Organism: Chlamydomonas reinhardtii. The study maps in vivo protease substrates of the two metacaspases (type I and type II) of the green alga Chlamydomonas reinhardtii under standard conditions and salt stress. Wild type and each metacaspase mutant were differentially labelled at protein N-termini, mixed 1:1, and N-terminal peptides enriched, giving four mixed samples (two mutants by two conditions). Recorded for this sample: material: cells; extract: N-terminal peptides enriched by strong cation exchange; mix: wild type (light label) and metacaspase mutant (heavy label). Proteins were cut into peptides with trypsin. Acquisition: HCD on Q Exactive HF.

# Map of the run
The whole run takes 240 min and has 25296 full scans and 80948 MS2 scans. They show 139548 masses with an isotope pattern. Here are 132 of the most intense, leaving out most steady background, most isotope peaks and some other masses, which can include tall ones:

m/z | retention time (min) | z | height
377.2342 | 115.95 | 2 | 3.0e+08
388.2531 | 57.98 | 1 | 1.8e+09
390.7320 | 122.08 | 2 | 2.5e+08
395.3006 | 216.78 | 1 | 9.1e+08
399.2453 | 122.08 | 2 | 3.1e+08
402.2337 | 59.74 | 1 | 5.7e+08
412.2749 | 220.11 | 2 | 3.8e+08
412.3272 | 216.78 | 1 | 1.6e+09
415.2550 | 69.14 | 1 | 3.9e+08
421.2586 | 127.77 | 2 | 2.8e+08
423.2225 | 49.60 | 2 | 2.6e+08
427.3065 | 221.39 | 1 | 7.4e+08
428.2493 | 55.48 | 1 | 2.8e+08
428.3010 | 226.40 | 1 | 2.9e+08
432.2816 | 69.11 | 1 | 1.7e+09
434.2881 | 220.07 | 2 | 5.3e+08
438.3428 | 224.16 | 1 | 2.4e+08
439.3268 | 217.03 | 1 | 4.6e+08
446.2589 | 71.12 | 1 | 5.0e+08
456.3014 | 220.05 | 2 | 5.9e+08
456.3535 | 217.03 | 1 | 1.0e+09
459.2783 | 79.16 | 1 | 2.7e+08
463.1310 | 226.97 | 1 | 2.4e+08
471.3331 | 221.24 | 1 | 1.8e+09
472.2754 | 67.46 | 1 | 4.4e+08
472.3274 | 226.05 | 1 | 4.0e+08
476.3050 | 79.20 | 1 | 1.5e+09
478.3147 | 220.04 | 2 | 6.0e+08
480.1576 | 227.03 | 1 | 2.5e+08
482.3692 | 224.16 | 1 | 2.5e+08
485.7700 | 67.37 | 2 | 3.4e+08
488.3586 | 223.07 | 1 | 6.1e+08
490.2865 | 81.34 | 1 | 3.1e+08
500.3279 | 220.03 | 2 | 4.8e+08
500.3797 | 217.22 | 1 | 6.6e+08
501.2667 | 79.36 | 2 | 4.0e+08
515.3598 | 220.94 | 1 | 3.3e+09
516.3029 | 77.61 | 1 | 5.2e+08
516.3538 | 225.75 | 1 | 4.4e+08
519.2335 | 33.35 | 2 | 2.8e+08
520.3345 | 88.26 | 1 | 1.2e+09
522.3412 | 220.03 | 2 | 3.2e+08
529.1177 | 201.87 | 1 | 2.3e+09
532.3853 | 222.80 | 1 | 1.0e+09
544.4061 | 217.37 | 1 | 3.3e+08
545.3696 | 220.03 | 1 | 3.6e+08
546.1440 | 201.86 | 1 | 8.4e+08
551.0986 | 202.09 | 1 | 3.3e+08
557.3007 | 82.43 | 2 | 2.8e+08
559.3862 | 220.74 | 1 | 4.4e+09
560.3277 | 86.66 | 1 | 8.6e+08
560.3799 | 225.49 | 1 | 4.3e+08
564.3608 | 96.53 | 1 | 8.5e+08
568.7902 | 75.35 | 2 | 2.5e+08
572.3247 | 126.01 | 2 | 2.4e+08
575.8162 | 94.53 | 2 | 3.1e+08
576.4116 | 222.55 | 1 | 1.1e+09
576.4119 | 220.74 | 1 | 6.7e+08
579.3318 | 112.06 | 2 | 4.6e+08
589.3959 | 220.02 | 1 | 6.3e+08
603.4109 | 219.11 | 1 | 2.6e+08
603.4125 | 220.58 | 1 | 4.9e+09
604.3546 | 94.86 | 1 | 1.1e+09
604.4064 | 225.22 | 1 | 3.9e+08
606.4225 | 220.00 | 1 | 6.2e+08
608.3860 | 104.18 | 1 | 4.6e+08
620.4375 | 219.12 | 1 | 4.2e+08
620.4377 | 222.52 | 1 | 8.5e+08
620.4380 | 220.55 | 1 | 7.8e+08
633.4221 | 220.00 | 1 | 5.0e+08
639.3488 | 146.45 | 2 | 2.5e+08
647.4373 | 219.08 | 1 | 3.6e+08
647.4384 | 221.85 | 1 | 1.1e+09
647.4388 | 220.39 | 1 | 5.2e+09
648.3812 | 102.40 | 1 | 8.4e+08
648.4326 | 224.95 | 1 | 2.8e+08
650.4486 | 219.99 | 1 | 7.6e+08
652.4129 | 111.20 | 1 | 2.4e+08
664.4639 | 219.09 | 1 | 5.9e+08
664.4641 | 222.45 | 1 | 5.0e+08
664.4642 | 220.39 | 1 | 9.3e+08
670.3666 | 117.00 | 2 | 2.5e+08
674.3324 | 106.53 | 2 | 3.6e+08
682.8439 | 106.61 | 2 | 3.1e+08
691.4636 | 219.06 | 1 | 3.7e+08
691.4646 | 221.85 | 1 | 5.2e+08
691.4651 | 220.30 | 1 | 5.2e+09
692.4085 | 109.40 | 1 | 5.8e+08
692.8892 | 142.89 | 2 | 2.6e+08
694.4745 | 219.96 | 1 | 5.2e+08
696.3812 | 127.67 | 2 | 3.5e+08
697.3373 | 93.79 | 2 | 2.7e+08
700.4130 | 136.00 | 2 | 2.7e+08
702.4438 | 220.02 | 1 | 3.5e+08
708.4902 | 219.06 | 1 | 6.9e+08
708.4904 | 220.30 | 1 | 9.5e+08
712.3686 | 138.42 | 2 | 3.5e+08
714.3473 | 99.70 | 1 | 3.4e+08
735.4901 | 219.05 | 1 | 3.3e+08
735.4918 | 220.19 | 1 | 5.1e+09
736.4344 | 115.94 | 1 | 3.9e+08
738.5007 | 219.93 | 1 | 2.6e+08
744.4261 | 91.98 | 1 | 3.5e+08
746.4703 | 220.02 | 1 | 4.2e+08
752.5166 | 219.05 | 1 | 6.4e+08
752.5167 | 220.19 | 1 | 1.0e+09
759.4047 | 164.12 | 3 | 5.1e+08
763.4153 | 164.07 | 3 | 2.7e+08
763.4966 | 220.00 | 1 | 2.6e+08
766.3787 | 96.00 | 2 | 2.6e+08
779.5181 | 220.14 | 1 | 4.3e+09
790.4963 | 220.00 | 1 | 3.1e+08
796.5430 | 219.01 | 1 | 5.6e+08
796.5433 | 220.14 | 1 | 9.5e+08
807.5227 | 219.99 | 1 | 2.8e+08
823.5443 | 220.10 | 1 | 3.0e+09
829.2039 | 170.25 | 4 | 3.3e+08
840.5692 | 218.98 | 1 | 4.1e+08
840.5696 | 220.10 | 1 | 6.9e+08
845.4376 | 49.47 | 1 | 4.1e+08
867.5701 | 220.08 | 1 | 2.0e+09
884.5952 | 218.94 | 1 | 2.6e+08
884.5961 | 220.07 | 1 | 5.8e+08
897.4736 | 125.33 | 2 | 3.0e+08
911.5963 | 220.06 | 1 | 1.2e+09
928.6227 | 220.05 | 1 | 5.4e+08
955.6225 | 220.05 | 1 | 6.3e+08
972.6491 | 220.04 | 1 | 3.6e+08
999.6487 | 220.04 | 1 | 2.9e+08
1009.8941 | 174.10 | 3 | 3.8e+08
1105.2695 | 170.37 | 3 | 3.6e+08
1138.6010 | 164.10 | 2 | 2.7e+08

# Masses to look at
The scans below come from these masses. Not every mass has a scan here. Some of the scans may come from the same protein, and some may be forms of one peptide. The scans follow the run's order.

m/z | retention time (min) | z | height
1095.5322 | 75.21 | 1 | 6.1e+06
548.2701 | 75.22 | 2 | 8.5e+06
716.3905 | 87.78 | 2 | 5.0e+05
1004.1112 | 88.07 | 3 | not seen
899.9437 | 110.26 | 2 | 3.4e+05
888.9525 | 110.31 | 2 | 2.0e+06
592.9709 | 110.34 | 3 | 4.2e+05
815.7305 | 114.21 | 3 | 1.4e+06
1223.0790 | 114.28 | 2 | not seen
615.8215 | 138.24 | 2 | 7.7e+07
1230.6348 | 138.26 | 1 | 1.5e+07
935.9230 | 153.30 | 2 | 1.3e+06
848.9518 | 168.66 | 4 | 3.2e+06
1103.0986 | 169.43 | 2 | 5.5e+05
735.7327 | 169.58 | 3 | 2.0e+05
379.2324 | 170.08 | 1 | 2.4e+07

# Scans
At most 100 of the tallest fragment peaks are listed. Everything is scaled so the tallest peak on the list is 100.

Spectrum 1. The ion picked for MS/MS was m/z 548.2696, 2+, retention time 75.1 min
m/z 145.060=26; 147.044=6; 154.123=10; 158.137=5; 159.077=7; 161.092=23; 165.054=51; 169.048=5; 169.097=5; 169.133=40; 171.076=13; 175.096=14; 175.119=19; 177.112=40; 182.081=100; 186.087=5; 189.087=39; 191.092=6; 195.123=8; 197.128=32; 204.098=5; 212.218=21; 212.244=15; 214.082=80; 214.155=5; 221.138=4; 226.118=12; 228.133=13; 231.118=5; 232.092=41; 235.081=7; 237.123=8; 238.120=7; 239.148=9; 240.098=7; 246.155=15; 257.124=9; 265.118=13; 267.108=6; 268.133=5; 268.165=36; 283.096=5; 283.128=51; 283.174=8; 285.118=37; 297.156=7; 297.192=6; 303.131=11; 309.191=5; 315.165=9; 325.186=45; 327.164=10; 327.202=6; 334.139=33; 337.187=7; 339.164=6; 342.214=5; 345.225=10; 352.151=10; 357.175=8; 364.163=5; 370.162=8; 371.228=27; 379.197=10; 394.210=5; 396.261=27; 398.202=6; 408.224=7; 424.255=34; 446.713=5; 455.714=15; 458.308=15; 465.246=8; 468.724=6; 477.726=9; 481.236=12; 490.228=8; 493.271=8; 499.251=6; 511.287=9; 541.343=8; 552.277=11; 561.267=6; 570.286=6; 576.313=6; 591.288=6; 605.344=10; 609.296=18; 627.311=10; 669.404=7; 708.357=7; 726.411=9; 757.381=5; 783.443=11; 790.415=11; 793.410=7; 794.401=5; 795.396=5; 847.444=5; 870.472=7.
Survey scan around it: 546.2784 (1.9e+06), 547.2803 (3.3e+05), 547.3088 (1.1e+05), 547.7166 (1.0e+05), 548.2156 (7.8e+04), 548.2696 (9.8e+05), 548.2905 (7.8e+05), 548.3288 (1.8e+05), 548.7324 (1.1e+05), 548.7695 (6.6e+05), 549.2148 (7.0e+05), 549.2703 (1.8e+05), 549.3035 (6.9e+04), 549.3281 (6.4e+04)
Peptide matches:
* SGSAPVAGVSTY (0.99)
Explained peaks: 145.060 is b2 | 182.081 is y1 | 204.098 is a3 | 214.082 is b3-H2O | 228.133 is int. VAG | 232.092 is b3 | 265.118 is y2-H2O | 268.165 is int. APV | 283.128 is y2 | 285.118 is b4-H2O | 303.131 is b4 | 315.165 is int. AGVS | 325.186 is int. PVAG | 327.202 is int. VAGV | 352.151 is y3-H2O | 370.162 is y3 | 424.255 is int. PVAGV | 481.236 is b6-H2O | 499.251 is b6 | 511.287 is int. PVAGVS | 552.277 is b7-H2O | 570.286 is b7 | 609.296 is b8-H2O | 627.311 is b8 | 793.410 is y8 | 795.396 is b10-H2O

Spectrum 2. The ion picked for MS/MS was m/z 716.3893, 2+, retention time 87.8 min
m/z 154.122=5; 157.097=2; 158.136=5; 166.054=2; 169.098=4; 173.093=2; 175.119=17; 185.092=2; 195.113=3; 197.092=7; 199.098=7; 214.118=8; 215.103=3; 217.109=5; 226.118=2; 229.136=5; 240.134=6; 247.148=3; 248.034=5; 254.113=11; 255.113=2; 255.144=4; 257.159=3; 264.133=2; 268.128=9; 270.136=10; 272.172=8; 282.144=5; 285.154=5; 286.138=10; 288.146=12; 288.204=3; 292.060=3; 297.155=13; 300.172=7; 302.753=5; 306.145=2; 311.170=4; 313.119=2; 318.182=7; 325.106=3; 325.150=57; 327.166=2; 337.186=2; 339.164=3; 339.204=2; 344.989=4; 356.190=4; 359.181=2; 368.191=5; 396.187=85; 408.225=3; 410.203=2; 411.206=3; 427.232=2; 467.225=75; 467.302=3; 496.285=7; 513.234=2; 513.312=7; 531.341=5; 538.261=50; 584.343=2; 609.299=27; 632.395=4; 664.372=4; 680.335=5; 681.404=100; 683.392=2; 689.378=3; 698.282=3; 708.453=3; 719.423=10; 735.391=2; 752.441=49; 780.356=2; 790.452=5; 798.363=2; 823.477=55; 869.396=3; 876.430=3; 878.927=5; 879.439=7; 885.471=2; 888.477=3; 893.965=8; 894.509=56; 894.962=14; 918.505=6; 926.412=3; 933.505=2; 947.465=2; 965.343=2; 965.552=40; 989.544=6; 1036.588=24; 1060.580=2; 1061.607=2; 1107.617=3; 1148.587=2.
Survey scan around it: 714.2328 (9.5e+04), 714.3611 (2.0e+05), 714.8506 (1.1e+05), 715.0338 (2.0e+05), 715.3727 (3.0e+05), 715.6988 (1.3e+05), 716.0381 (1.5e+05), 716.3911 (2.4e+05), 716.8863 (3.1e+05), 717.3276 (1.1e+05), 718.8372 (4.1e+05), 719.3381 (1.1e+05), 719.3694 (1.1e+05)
Peptide matches:
* (pyro)-QAAAAAAAAAPAPAAVR (0.99)
Explained peaks: 169.098 is int. AP | 175.119 is y1 | 214.118 is int. AAA | 226.118 is a3 | 240.134 is int. AAP | 254.113 is b3 | 257.159 is y2-NH3 | 285.154 is int. AAAA | 297.155 is a4 | 311.170 is int. AAAP | 325.150 is b4 | 337.186 is int. APAP | 339.204 is int. PAAV | 368.191 is a5 | 396.187 is b5 | 408.225 is int. PAPAA | 467.225 is b6 | 496.285 is y5-NH3 | 513.312 is y5 | 538.261 is b7 | 609.299 is b8 | 664.372 is y7-NH3 | 680.335 is b9 | 681.404 is y7 | 752.441 is y8 | 823.477 is y9 | 894.509 is y10 | 965.552 is y11 | 1036.588 is y12 | 1107.617 is y13

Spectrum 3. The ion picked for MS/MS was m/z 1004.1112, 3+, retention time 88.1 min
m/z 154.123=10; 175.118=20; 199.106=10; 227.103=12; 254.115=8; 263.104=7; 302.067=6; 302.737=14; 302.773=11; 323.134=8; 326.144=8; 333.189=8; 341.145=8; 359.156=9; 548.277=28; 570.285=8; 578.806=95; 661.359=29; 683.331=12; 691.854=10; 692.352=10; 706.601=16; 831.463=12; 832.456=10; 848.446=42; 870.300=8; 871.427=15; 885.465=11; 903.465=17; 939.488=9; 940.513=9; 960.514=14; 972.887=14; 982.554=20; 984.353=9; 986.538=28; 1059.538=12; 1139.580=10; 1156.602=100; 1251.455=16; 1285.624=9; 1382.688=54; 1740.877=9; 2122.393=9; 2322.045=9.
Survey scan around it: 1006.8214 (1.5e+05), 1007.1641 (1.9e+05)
Peptide matches:
* DGNGGGSEGSGSGYSPSSSPEPGGNGLLSQSAR picked at isotope +1 (0.80)
* DGN(deam)GGGSEGSGSGYSPSSSPEPGGNGLLSQSAR (0.10)
Explained peaks, assuming the first: 175.118 is y1 | 199.106 is int. PE-CO | 227.103 is int. PE | 326.144 is int. PGGN | 333.189 is y3 | 341.145 is int. EPGG | 359.156 is int. SPSS | 548.277 is y5 | 570.285 is y12-NH3(2+) | 578.806 is y12(2+) | 661.359 is y6 | 683.331 is y14-NH3(2+) | 691.854 is y14(2+) | 692.352 is y14(2+) isotope | 831.463 is y8 | 1059.538 is y11 | 1139.580 is y12-NH3 | 1156.602 is y12 | 1251.455 is b15-H2O | 1382.688 is y14

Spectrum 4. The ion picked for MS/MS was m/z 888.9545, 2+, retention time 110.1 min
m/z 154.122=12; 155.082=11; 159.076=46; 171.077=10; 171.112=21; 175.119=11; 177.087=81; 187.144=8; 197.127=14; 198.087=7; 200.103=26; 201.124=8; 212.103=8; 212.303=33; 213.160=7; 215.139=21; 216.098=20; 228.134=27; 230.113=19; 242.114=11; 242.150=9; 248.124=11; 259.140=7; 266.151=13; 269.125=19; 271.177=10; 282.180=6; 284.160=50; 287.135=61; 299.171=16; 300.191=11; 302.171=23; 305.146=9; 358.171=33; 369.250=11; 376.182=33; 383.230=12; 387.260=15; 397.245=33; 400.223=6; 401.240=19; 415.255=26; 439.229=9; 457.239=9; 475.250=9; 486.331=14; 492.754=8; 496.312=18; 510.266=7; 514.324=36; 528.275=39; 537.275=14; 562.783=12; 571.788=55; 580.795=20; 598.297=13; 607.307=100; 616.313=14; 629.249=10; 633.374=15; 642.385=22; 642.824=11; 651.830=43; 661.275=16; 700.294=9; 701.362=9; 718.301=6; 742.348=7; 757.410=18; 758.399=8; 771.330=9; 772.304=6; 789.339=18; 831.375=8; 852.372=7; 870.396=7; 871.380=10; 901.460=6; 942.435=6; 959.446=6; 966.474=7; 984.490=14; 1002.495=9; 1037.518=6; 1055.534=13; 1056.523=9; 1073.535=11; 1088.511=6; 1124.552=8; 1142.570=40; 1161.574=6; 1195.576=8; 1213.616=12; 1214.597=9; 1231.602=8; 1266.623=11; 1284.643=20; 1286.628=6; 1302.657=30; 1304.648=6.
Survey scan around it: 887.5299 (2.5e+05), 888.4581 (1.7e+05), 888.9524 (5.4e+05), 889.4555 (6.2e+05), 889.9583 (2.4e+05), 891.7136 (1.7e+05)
Peptide matches:
* LTSLVQDGSTASAAVAGASA (0.99)
Explained peaks: 159.076 is y2-H2O | 171.112 is int. AV | 177.087 is y2 | 187.144 is a2 | 197.127 is b2-H2O | 198.087 is int. GAS-H2O | 200.103 is int. AGA | 201.124 is int. SL | 213.160 is int. LV | 215.139 is b2 | 216.098 is int. GAS | 228.134 is int. VQ | 230.113 is y3-H2O | 242.150 is int. AAV | 248.124 is y3 | 282.180 is int. SLV-H2O | 284.160 is b3-H2O | 287.135 is y4-H2O | 299.171 is int. AVAG | 300.191 is int. SLV | 302.171 is b3 | 305.146 is y4 | 358.171 is y5-H2O | 376.182 is y5 | 387.260 is a4 | 397.245 is b4-H2O | 401.240 is int. TSLV | 415.255 is b4 | 457.239 is y6-H2O | 475.250 is y6 | 486.331 is a5 | 496.312 is b5-H2O | 514.324 is b5 | 528.275 is y7-H2O | 642.385 is b6 | 757.410 is b7 | 901.460 is b9 | 984.490 is b10-H2O | 1055.534 is b11-H2O | 1056.523 is b11-NH3 | 1073.535 is b11 | 1142.570 is b12-H2O | 1213.616 is b13-H2O | 1214.597 is b13-NH3 | 1231.602 is b13 | 1284.643 is b14-H2O | 1302.657 is b14

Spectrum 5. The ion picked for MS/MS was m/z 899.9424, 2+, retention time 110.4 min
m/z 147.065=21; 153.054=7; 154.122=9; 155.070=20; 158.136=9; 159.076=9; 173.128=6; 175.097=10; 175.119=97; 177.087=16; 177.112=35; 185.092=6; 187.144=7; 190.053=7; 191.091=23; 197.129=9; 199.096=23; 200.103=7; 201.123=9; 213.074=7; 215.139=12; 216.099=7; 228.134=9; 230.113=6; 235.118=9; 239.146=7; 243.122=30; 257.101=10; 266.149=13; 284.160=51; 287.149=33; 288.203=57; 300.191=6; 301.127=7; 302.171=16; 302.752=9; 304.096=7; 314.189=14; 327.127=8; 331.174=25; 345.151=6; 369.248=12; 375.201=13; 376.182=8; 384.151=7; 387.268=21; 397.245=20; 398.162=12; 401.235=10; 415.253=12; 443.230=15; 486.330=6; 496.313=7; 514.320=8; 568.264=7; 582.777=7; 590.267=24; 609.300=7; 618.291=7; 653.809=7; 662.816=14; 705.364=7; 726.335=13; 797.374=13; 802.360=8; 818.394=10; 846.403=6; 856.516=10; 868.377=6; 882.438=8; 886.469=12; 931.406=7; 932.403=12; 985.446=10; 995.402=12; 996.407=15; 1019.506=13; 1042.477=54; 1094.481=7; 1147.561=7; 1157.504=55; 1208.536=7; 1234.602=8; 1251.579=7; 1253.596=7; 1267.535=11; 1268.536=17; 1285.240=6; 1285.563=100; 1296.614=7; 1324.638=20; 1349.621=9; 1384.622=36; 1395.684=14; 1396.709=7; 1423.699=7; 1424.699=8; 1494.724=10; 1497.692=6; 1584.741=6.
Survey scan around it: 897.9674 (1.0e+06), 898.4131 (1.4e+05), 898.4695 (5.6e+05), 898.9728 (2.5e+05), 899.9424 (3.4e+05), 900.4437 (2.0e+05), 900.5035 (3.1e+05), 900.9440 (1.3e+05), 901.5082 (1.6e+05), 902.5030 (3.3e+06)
Peptide matches: no peptide assigned

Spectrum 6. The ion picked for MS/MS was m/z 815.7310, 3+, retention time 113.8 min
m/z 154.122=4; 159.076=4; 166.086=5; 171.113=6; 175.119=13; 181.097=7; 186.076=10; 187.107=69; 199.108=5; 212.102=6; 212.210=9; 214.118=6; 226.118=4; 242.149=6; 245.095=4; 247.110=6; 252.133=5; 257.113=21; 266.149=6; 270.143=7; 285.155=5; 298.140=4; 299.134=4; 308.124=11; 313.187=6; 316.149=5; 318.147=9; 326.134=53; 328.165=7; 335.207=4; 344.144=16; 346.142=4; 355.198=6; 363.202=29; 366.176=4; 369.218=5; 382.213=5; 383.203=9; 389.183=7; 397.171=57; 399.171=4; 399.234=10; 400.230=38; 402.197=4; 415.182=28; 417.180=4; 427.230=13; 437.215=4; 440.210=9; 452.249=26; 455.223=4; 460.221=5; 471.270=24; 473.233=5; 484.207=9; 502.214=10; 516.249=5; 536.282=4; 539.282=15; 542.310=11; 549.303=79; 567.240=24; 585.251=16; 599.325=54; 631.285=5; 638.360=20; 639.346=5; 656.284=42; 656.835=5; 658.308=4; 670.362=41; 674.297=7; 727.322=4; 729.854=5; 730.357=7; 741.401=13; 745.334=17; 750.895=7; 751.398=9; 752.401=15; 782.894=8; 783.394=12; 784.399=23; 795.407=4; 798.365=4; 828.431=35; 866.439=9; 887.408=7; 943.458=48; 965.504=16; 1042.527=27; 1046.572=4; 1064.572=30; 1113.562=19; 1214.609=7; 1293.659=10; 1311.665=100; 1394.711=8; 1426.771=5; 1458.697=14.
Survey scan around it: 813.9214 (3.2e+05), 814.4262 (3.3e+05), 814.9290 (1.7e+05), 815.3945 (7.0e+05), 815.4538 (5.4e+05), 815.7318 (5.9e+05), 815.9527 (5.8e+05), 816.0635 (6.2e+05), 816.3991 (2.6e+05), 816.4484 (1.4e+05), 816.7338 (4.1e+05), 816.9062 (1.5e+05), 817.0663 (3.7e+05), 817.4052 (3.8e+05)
Peptide matches:
* ADASASTAAAAVM(ox)PTAVDSAAGAAPQR (0.99)
Explained peaks: 159.076 is a2 | 175.119 is y1 | 214.118 is int. AAA | 242.149 is int. AAV | 252.133 is int. PTA-H2O | 270.143 is int. PTA | 285.155 is int. AAAA | 313.187 is int. AAAV | 318.147 is int. AVM(ox) | 346.142 is int. M(ox)PT | 383.203 is y3-NH3 | 389.183 is int. AAVM(ox) | 400.230 is y3 | 417.180 is int. M(ox)PTA | 471.270 is y4 | 599.325 is y6 | 670.362 is y7 | 729.854 is y15(2+) | 730.357 is y15(2+) isotope | 741.401 is y8 | 828.431 is y9 | 943.458 is y10 | 1042.527 is y11 | 1113.562 is y12 | 1214.609 is y13 | 1293.659 is y14-H2O | 1311.665 is y14 | 1458.697 is y15

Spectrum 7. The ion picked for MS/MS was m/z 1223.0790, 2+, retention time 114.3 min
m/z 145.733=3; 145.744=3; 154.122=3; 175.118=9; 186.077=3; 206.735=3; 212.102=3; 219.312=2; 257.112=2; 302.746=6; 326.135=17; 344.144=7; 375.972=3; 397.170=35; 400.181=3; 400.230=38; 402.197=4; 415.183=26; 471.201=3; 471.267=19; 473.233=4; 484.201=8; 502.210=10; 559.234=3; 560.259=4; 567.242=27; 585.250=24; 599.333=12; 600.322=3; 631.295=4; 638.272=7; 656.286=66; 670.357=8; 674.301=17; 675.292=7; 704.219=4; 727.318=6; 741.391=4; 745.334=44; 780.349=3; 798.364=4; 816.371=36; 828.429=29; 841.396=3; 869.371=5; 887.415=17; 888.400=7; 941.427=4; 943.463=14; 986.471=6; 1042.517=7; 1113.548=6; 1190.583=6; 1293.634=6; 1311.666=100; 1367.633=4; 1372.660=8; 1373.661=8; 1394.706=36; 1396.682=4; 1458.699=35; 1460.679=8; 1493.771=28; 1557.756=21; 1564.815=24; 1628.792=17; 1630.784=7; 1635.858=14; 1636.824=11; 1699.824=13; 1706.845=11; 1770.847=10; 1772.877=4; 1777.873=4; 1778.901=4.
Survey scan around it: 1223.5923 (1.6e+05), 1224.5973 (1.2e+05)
The same neutral mass as scan 6, at another charge and at about the same time. The peaks in common include scan 6's y7, y8, y9, y10, y11, y12, y14 and y15.
Peptide matches:
* ADASASTAAAAVM(ox)PTAVDSAAGAAPQR (0.99)
Explained peaks: 175.118 is y1 | 400.230 is y3 | 471.267 is y4 | 599.333 is y6 | 670.357 is y7 | 675.292 is b8 | 741.391 is y8 | 828.429 is y9 | 888.400 is b11 | 943.463 is y10 | 1042.517 is y11 | 1113.548 is y12 | 1293.634 is y14-H2O | 1311.666 is y14 | 1458.699 is y15 | 1493.771 is y16-CH4SO | 1557.756 is y16 | 1628.792 is y17 | 1699.824 is y18 | 1770.847 is y19

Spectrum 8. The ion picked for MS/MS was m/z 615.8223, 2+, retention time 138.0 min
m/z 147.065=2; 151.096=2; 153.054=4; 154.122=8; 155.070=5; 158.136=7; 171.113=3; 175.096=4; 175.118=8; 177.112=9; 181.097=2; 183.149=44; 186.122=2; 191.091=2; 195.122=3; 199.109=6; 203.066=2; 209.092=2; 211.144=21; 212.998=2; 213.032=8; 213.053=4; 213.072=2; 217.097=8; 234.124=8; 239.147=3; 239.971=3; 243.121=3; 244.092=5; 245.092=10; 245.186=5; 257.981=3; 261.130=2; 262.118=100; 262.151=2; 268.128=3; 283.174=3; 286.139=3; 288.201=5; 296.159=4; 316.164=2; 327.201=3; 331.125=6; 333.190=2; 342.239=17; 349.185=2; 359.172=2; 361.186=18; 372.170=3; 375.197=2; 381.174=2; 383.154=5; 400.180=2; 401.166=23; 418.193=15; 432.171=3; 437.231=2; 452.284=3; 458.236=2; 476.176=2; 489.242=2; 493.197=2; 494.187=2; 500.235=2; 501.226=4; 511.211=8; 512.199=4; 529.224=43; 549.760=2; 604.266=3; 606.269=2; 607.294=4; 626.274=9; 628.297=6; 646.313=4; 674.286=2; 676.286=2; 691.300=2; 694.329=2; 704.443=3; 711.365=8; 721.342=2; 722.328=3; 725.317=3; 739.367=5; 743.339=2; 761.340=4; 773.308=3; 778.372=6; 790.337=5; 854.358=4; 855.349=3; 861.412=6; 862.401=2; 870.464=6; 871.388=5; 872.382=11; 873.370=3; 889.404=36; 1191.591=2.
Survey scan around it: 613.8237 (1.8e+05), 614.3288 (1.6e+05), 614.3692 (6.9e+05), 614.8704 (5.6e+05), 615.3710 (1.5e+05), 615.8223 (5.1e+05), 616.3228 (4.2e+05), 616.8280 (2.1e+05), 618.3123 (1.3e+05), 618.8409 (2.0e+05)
Peptide matches:
* FNVPTSDQPIL (0.99)
Explained peaks: 234.124 is a2 | 245.092 is b2-NH3 | 245.186 is y2 | 262.118 is b2 | 268.128 is int. PTS-H2O | 286.139 is int. PTS | 331.125 is int. SDQ | 333.190 is a3 | 342.239 is y3 | 361.186 is b3 | 401.166 is int. PTSD | 432.171 is int. TSDQ | 452.284 is y4-H2O | 458.236 is b4 | 529.224 is int. PTSDQ | 626.274 is int. PTSDQP | 628.297 is b6-H2O | 646.313 is b6 | 743.339 is b7-H2O | 761.340 is b7 | 861.412 is a8 | 870.464 is y8 | 871.388 is b8-H2O | 872.382 is b8-NH3 | 889.404 is b8

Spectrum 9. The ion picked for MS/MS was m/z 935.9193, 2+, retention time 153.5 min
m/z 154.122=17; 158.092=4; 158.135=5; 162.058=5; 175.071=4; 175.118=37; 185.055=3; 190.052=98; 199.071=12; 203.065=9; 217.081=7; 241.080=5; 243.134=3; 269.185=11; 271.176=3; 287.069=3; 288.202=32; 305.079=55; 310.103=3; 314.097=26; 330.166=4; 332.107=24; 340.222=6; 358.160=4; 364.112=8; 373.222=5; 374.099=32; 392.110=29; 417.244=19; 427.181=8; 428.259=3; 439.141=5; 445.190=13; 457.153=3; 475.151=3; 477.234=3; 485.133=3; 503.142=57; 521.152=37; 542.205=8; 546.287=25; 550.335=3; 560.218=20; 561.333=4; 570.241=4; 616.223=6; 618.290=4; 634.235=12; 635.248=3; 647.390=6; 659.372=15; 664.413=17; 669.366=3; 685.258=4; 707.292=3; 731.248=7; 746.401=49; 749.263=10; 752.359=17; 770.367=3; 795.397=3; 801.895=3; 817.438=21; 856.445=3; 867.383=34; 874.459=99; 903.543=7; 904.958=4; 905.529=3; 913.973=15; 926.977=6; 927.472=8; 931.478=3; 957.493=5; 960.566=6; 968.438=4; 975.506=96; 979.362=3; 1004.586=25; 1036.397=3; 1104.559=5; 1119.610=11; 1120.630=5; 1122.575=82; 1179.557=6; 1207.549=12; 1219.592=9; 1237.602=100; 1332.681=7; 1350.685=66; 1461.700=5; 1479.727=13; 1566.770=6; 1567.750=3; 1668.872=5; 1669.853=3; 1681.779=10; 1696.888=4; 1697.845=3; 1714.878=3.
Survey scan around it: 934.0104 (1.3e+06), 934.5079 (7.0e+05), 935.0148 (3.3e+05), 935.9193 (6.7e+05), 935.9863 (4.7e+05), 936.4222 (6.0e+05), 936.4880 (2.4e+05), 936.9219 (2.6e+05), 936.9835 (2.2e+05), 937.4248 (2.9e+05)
Peptide matches:
* (ac)-M(ox)DSELDFTGASIEELR (0.99)
Explained peaks: 158.092 is y1-NH3 | 162.058 is a1 | 175.071 is int. DS-CO | 175.118 is y1 | 185.055 is int. DS-H2O | 190.052 is b1 | 199.071 is int. SE-H2O | 203.065 is int. DS | 217.081 is int. SE | 241.080 is b2-CH4SO | 243.134 is int. EL | 271.176 is y2-NH3 | 287.069 is b2-H2O | 288.202 is y2 | 305.079 is b2 | 314.097 is int. DSE-H2O | 330.166 is int. SEL | 332.107 is int. DSE | 358.160 is int. ELD | 364.112 is a3 | 374.099 is b3-H2O | 392.110 is b3 | 417.244 is y3 | 445.190 is int. DSEL | 457.153 is b4-CH4SO | 477.234 is int. LDFT | 503.142 is b4-H2O | 521.152 is b4 | 546.287 is y4 | 570.241 is b5-CH4SO | 616.223 is b5-H2O | 634.235 is b5 | 659.372 is y5 | 731.248 is b6-H2O | 746.401 is y6 | 749.263 is b6 | 817.438 is y7 | 856.445 is y8-H2O | 874.459 is y8 | 957.493 is y9-H2O | 975.506 is y9 | 979.362 is b8-H2O | 1036.397 is b9-H2O | 1104.559 is y10-H2O | 1122.575 is y10 | 1219.592 is y11-H2O | 1237.602 is y11 | 1332.681 is y12-H2O | 1350.685 is y12 | 1479.727 is y13 | 1566.770 is y14 | 1681.779 is y15

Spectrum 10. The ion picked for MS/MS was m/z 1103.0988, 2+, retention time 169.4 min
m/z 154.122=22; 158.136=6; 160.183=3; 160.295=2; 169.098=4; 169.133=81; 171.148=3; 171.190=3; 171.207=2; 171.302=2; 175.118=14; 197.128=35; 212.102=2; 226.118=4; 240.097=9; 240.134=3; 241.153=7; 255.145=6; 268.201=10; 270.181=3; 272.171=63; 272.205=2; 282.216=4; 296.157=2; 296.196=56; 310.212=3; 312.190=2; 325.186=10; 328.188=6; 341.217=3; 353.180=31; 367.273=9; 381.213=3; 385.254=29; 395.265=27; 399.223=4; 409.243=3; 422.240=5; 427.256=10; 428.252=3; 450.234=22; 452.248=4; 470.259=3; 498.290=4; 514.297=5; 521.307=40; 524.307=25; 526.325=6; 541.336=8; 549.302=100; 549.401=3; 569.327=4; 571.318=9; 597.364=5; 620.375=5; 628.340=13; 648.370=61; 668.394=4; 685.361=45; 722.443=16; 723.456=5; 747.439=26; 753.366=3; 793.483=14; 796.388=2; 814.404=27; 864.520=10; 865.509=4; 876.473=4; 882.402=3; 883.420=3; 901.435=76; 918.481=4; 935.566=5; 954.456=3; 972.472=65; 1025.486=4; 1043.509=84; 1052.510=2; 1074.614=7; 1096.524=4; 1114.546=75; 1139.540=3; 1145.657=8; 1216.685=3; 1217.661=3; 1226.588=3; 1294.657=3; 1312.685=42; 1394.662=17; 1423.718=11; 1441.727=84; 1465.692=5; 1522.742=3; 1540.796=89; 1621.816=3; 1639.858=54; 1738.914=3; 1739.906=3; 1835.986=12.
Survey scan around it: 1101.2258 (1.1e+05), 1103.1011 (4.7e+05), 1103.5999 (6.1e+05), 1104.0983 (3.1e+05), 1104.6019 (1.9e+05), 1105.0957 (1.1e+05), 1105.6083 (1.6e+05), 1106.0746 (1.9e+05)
Peptide matches:
* QQIPVVVEK(but)AAASEGGGELPR (0.90)
Explained peaks: 169.133 is int. PV-CO | 175.118 is y1 | 197.128 is int. PV | 240.097 is b2-NH3 | 255.145 is y2-NH3 | 270.181 is int. K(but)A | 272.171 is y2 | 296.196 is int. PVV | 310.212 is int. IPV | 328.188 is int. EK(but) | 341.217 is int. K(but)AA | 353.180 is b3-NH3 | 381.213 is int. EK(but)A-H2O | 385.254 is y3 | 395.265 is int. PVVV | 399.223 is int. EK(but)A | 409.243 is int. VEK(but)-H2O | 427.256 is int. VEK(but) | 450.234 is b4-NH3 | 470.259 is int. EK(but)AA | 498.290 is int. VEK(but)A | 514.297 is y4 | 524.307 is int. PVVVE | 526.325 is int. VVEK(but) | 549.302 is b5-NH3 | 571.318 is y5 | 628.340 is y6 | 648.370 is b6-NH3 | 685.361 is y7 | 722.443 is int. PVVVEK(but) | 747.439 is b7-NH3 | 796.388 is y8-H2O | 814.404 is y8 | 876.473 is b8-NH3 | 883.420 is y9-H2O | 901.435 is y9 | 954.456 is y10-H2O | 972.472 is y10 | 1043.509 is y11 | 1074.614 is b9-NH3 | 1114.546 is y12 | 1145.657 is b10-NH3 | 1216.685 is b11-NH3 | 1312.685 is y13 | 1423.718 is y14-H2O | 1441.727 is y14 | 1540.796 is y15 | 1639.858 is y16 | 1738.914 is y17 | 1739.906 is y17 isotope | 1835.986 is y18

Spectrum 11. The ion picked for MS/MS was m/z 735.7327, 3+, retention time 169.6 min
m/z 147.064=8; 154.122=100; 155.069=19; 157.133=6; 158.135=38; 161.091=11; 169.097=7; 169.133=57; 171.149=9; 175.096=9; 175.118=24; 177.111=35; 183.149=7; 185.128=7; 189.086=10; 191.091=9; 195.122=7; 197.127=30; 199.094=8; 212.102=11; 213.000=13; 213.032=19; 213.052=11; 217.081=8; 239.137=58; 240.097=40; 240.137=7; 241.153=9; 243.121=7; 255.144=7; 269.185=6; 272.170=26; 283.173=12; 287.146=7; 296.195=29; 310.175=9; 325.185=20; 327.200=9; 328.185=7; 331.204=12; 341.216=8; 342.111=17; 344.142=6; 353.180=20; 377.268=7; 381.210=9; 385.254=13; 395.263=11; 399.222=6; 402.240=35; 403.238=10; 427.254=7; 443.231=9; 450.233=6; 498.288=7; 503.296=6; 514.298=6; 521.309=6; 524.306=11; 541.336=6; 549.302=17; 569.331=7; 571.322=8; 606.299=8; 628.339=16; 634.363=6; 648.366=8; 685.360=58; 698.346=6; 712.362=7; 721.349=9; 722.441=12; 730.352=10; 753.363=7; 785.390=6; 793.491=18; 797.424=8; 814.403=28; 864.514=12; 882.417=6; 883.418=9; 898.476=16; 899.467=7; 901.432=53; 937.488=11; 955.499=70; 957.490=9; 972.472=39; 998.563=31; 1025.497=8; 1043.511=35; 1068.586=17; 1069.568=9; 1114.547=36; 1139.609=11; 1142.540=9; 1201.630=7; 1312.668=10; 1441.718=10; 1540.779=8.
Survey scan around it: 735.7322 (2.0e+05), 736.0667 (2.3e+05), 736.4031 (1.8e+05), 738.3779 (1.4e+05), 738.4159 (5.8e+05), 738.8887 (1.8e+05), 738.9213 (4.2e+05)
Same neutral mass as scan 10, in a different charge state and at about the same time. The peaks in common include that scan's y8, y9, y10, y11, y12, y13, y14 and y15.
Peptide matches:
* QQIPVVVEK(but)AAASEGGGELPR (0.90)
Explained peaks: 175.118 is y1 | 240.097 is b2-NH3 | 255.144 is y2-NH3 | 272.170 is y2 | 296.195 is int. PVV | 310.175 is int. VVE-H2O | 328.185 is int. VVE | 341.216 is int. K(but)AA | 353.180 is b3-NH3 | 381.210 is int. EK(but)A-H2O | 385.254 is y3 | 395.263 is int. PVVV | 399.222 is int. EK(but)A | 427.254 is int. VEK(but) | 450.233 is b4-NH3 | 498.288 is int. VEK(but)A | 514.298 is y4 | 524.306 is int. PVVVE | 549.302 is b5-NH3 | 571.322 is y5 | 628.339 is y6 | 648.366 is b6-NH3 | 685.360 is y7 | 712.362 is y14-H2O(2+) | 722.441 is int. PVVVEK(but) | 814.403 is y8 | 883.418 is y9-H2O | 901.432 is y9 | 972.472 is y10 | 1025.497 is y11-H2O | 1043.511 is y11 | 1114.547 is y12 | 1312.668 is y13 | 1441.718 is y14 | 1540.779 is y15

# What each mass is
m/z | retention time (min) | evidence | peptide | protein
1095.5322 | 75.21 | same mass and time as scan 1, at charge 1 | SGSAPVAGVSTY | Uncharacterized protein (A0A2K3DJ22)
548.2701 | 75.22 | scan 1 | SGSAPVAGVSTY | Uncharacterized protein (A0A2K3DJ22)
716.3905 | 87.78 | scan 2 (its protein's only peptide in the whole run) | (pyro)-QAAAAAAAAAPAPAAVR | SCD domain-containing protein (A0A2K3CRF0) (rests on one peptide)
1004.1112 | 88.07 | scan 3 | DGNGGGSEGSGSGYSPSSSPEPGGNGLLSQSAR picked at isotope +1 (uncertain) | pantothenate kinase (A0A2K3D138)
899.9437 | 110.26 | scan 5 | unknown | -
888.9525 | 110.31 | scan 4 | LTSLVQDGSTASAAVAGASA | ALB3.1
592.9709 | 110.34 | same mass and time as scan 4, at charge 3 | LTSLVQDGSTASAAVAGASA | ALB3.1
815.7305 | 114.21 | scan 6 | ADASASTAAAAVM(ox)PTAVDSAAGAAPQR | ALB3.1
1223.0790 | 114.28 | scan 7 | ADASASTAAAAVM(ox)PTAVDSAAGAAPQR | ALB3.1
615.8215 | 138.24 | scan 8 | FNVPTSDQPIL | Uncharacterized protein (A0A2K3DJ22)
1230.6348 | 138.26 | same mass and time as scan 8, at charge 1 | FNVPTSDQPIL | Uncharacterized protein (A0A2K3DJ22)
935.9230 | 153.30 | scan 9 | (ac)-M(ox)DSELDFTGASIEELR | pantothenate kinase (A0A2K3D138)
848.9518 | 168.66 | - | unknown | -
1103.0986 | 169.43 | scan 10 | QQIPVVVEK(but)AAASEGGGELPR | pantothenate kinase (A0A2K3D138)
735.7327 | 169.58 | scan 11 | QQIPVVVEK(but)AAASEGGGELPR | pantothenate kinase (A0A2K3D138)
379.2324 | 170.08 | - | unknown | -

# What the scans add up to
- Scans 1 and 8: 2 peptides of Uncharacterized protein (CHLRE_07g321400v5, A0A2K3DJ22). These scans cover residues 1660-1670 and 1903-1914 of its 1914 residues.
- Scans 3, 9, 10 and 11: 3 peptides of pantothenate kinase (CHLRE_13g591400v5, A0A2K3D138). These scans cover residues 1-16, 78-110 and 658-678 of its 1186 residues.
- Scans 4, 6 and 7: 2 peptides of Inner membrane ALBINO3-like protein 1, chloroplastic (ALB3.1, Q8S339). These scans cover residues 83-109 and 476-495 of its 495 residues.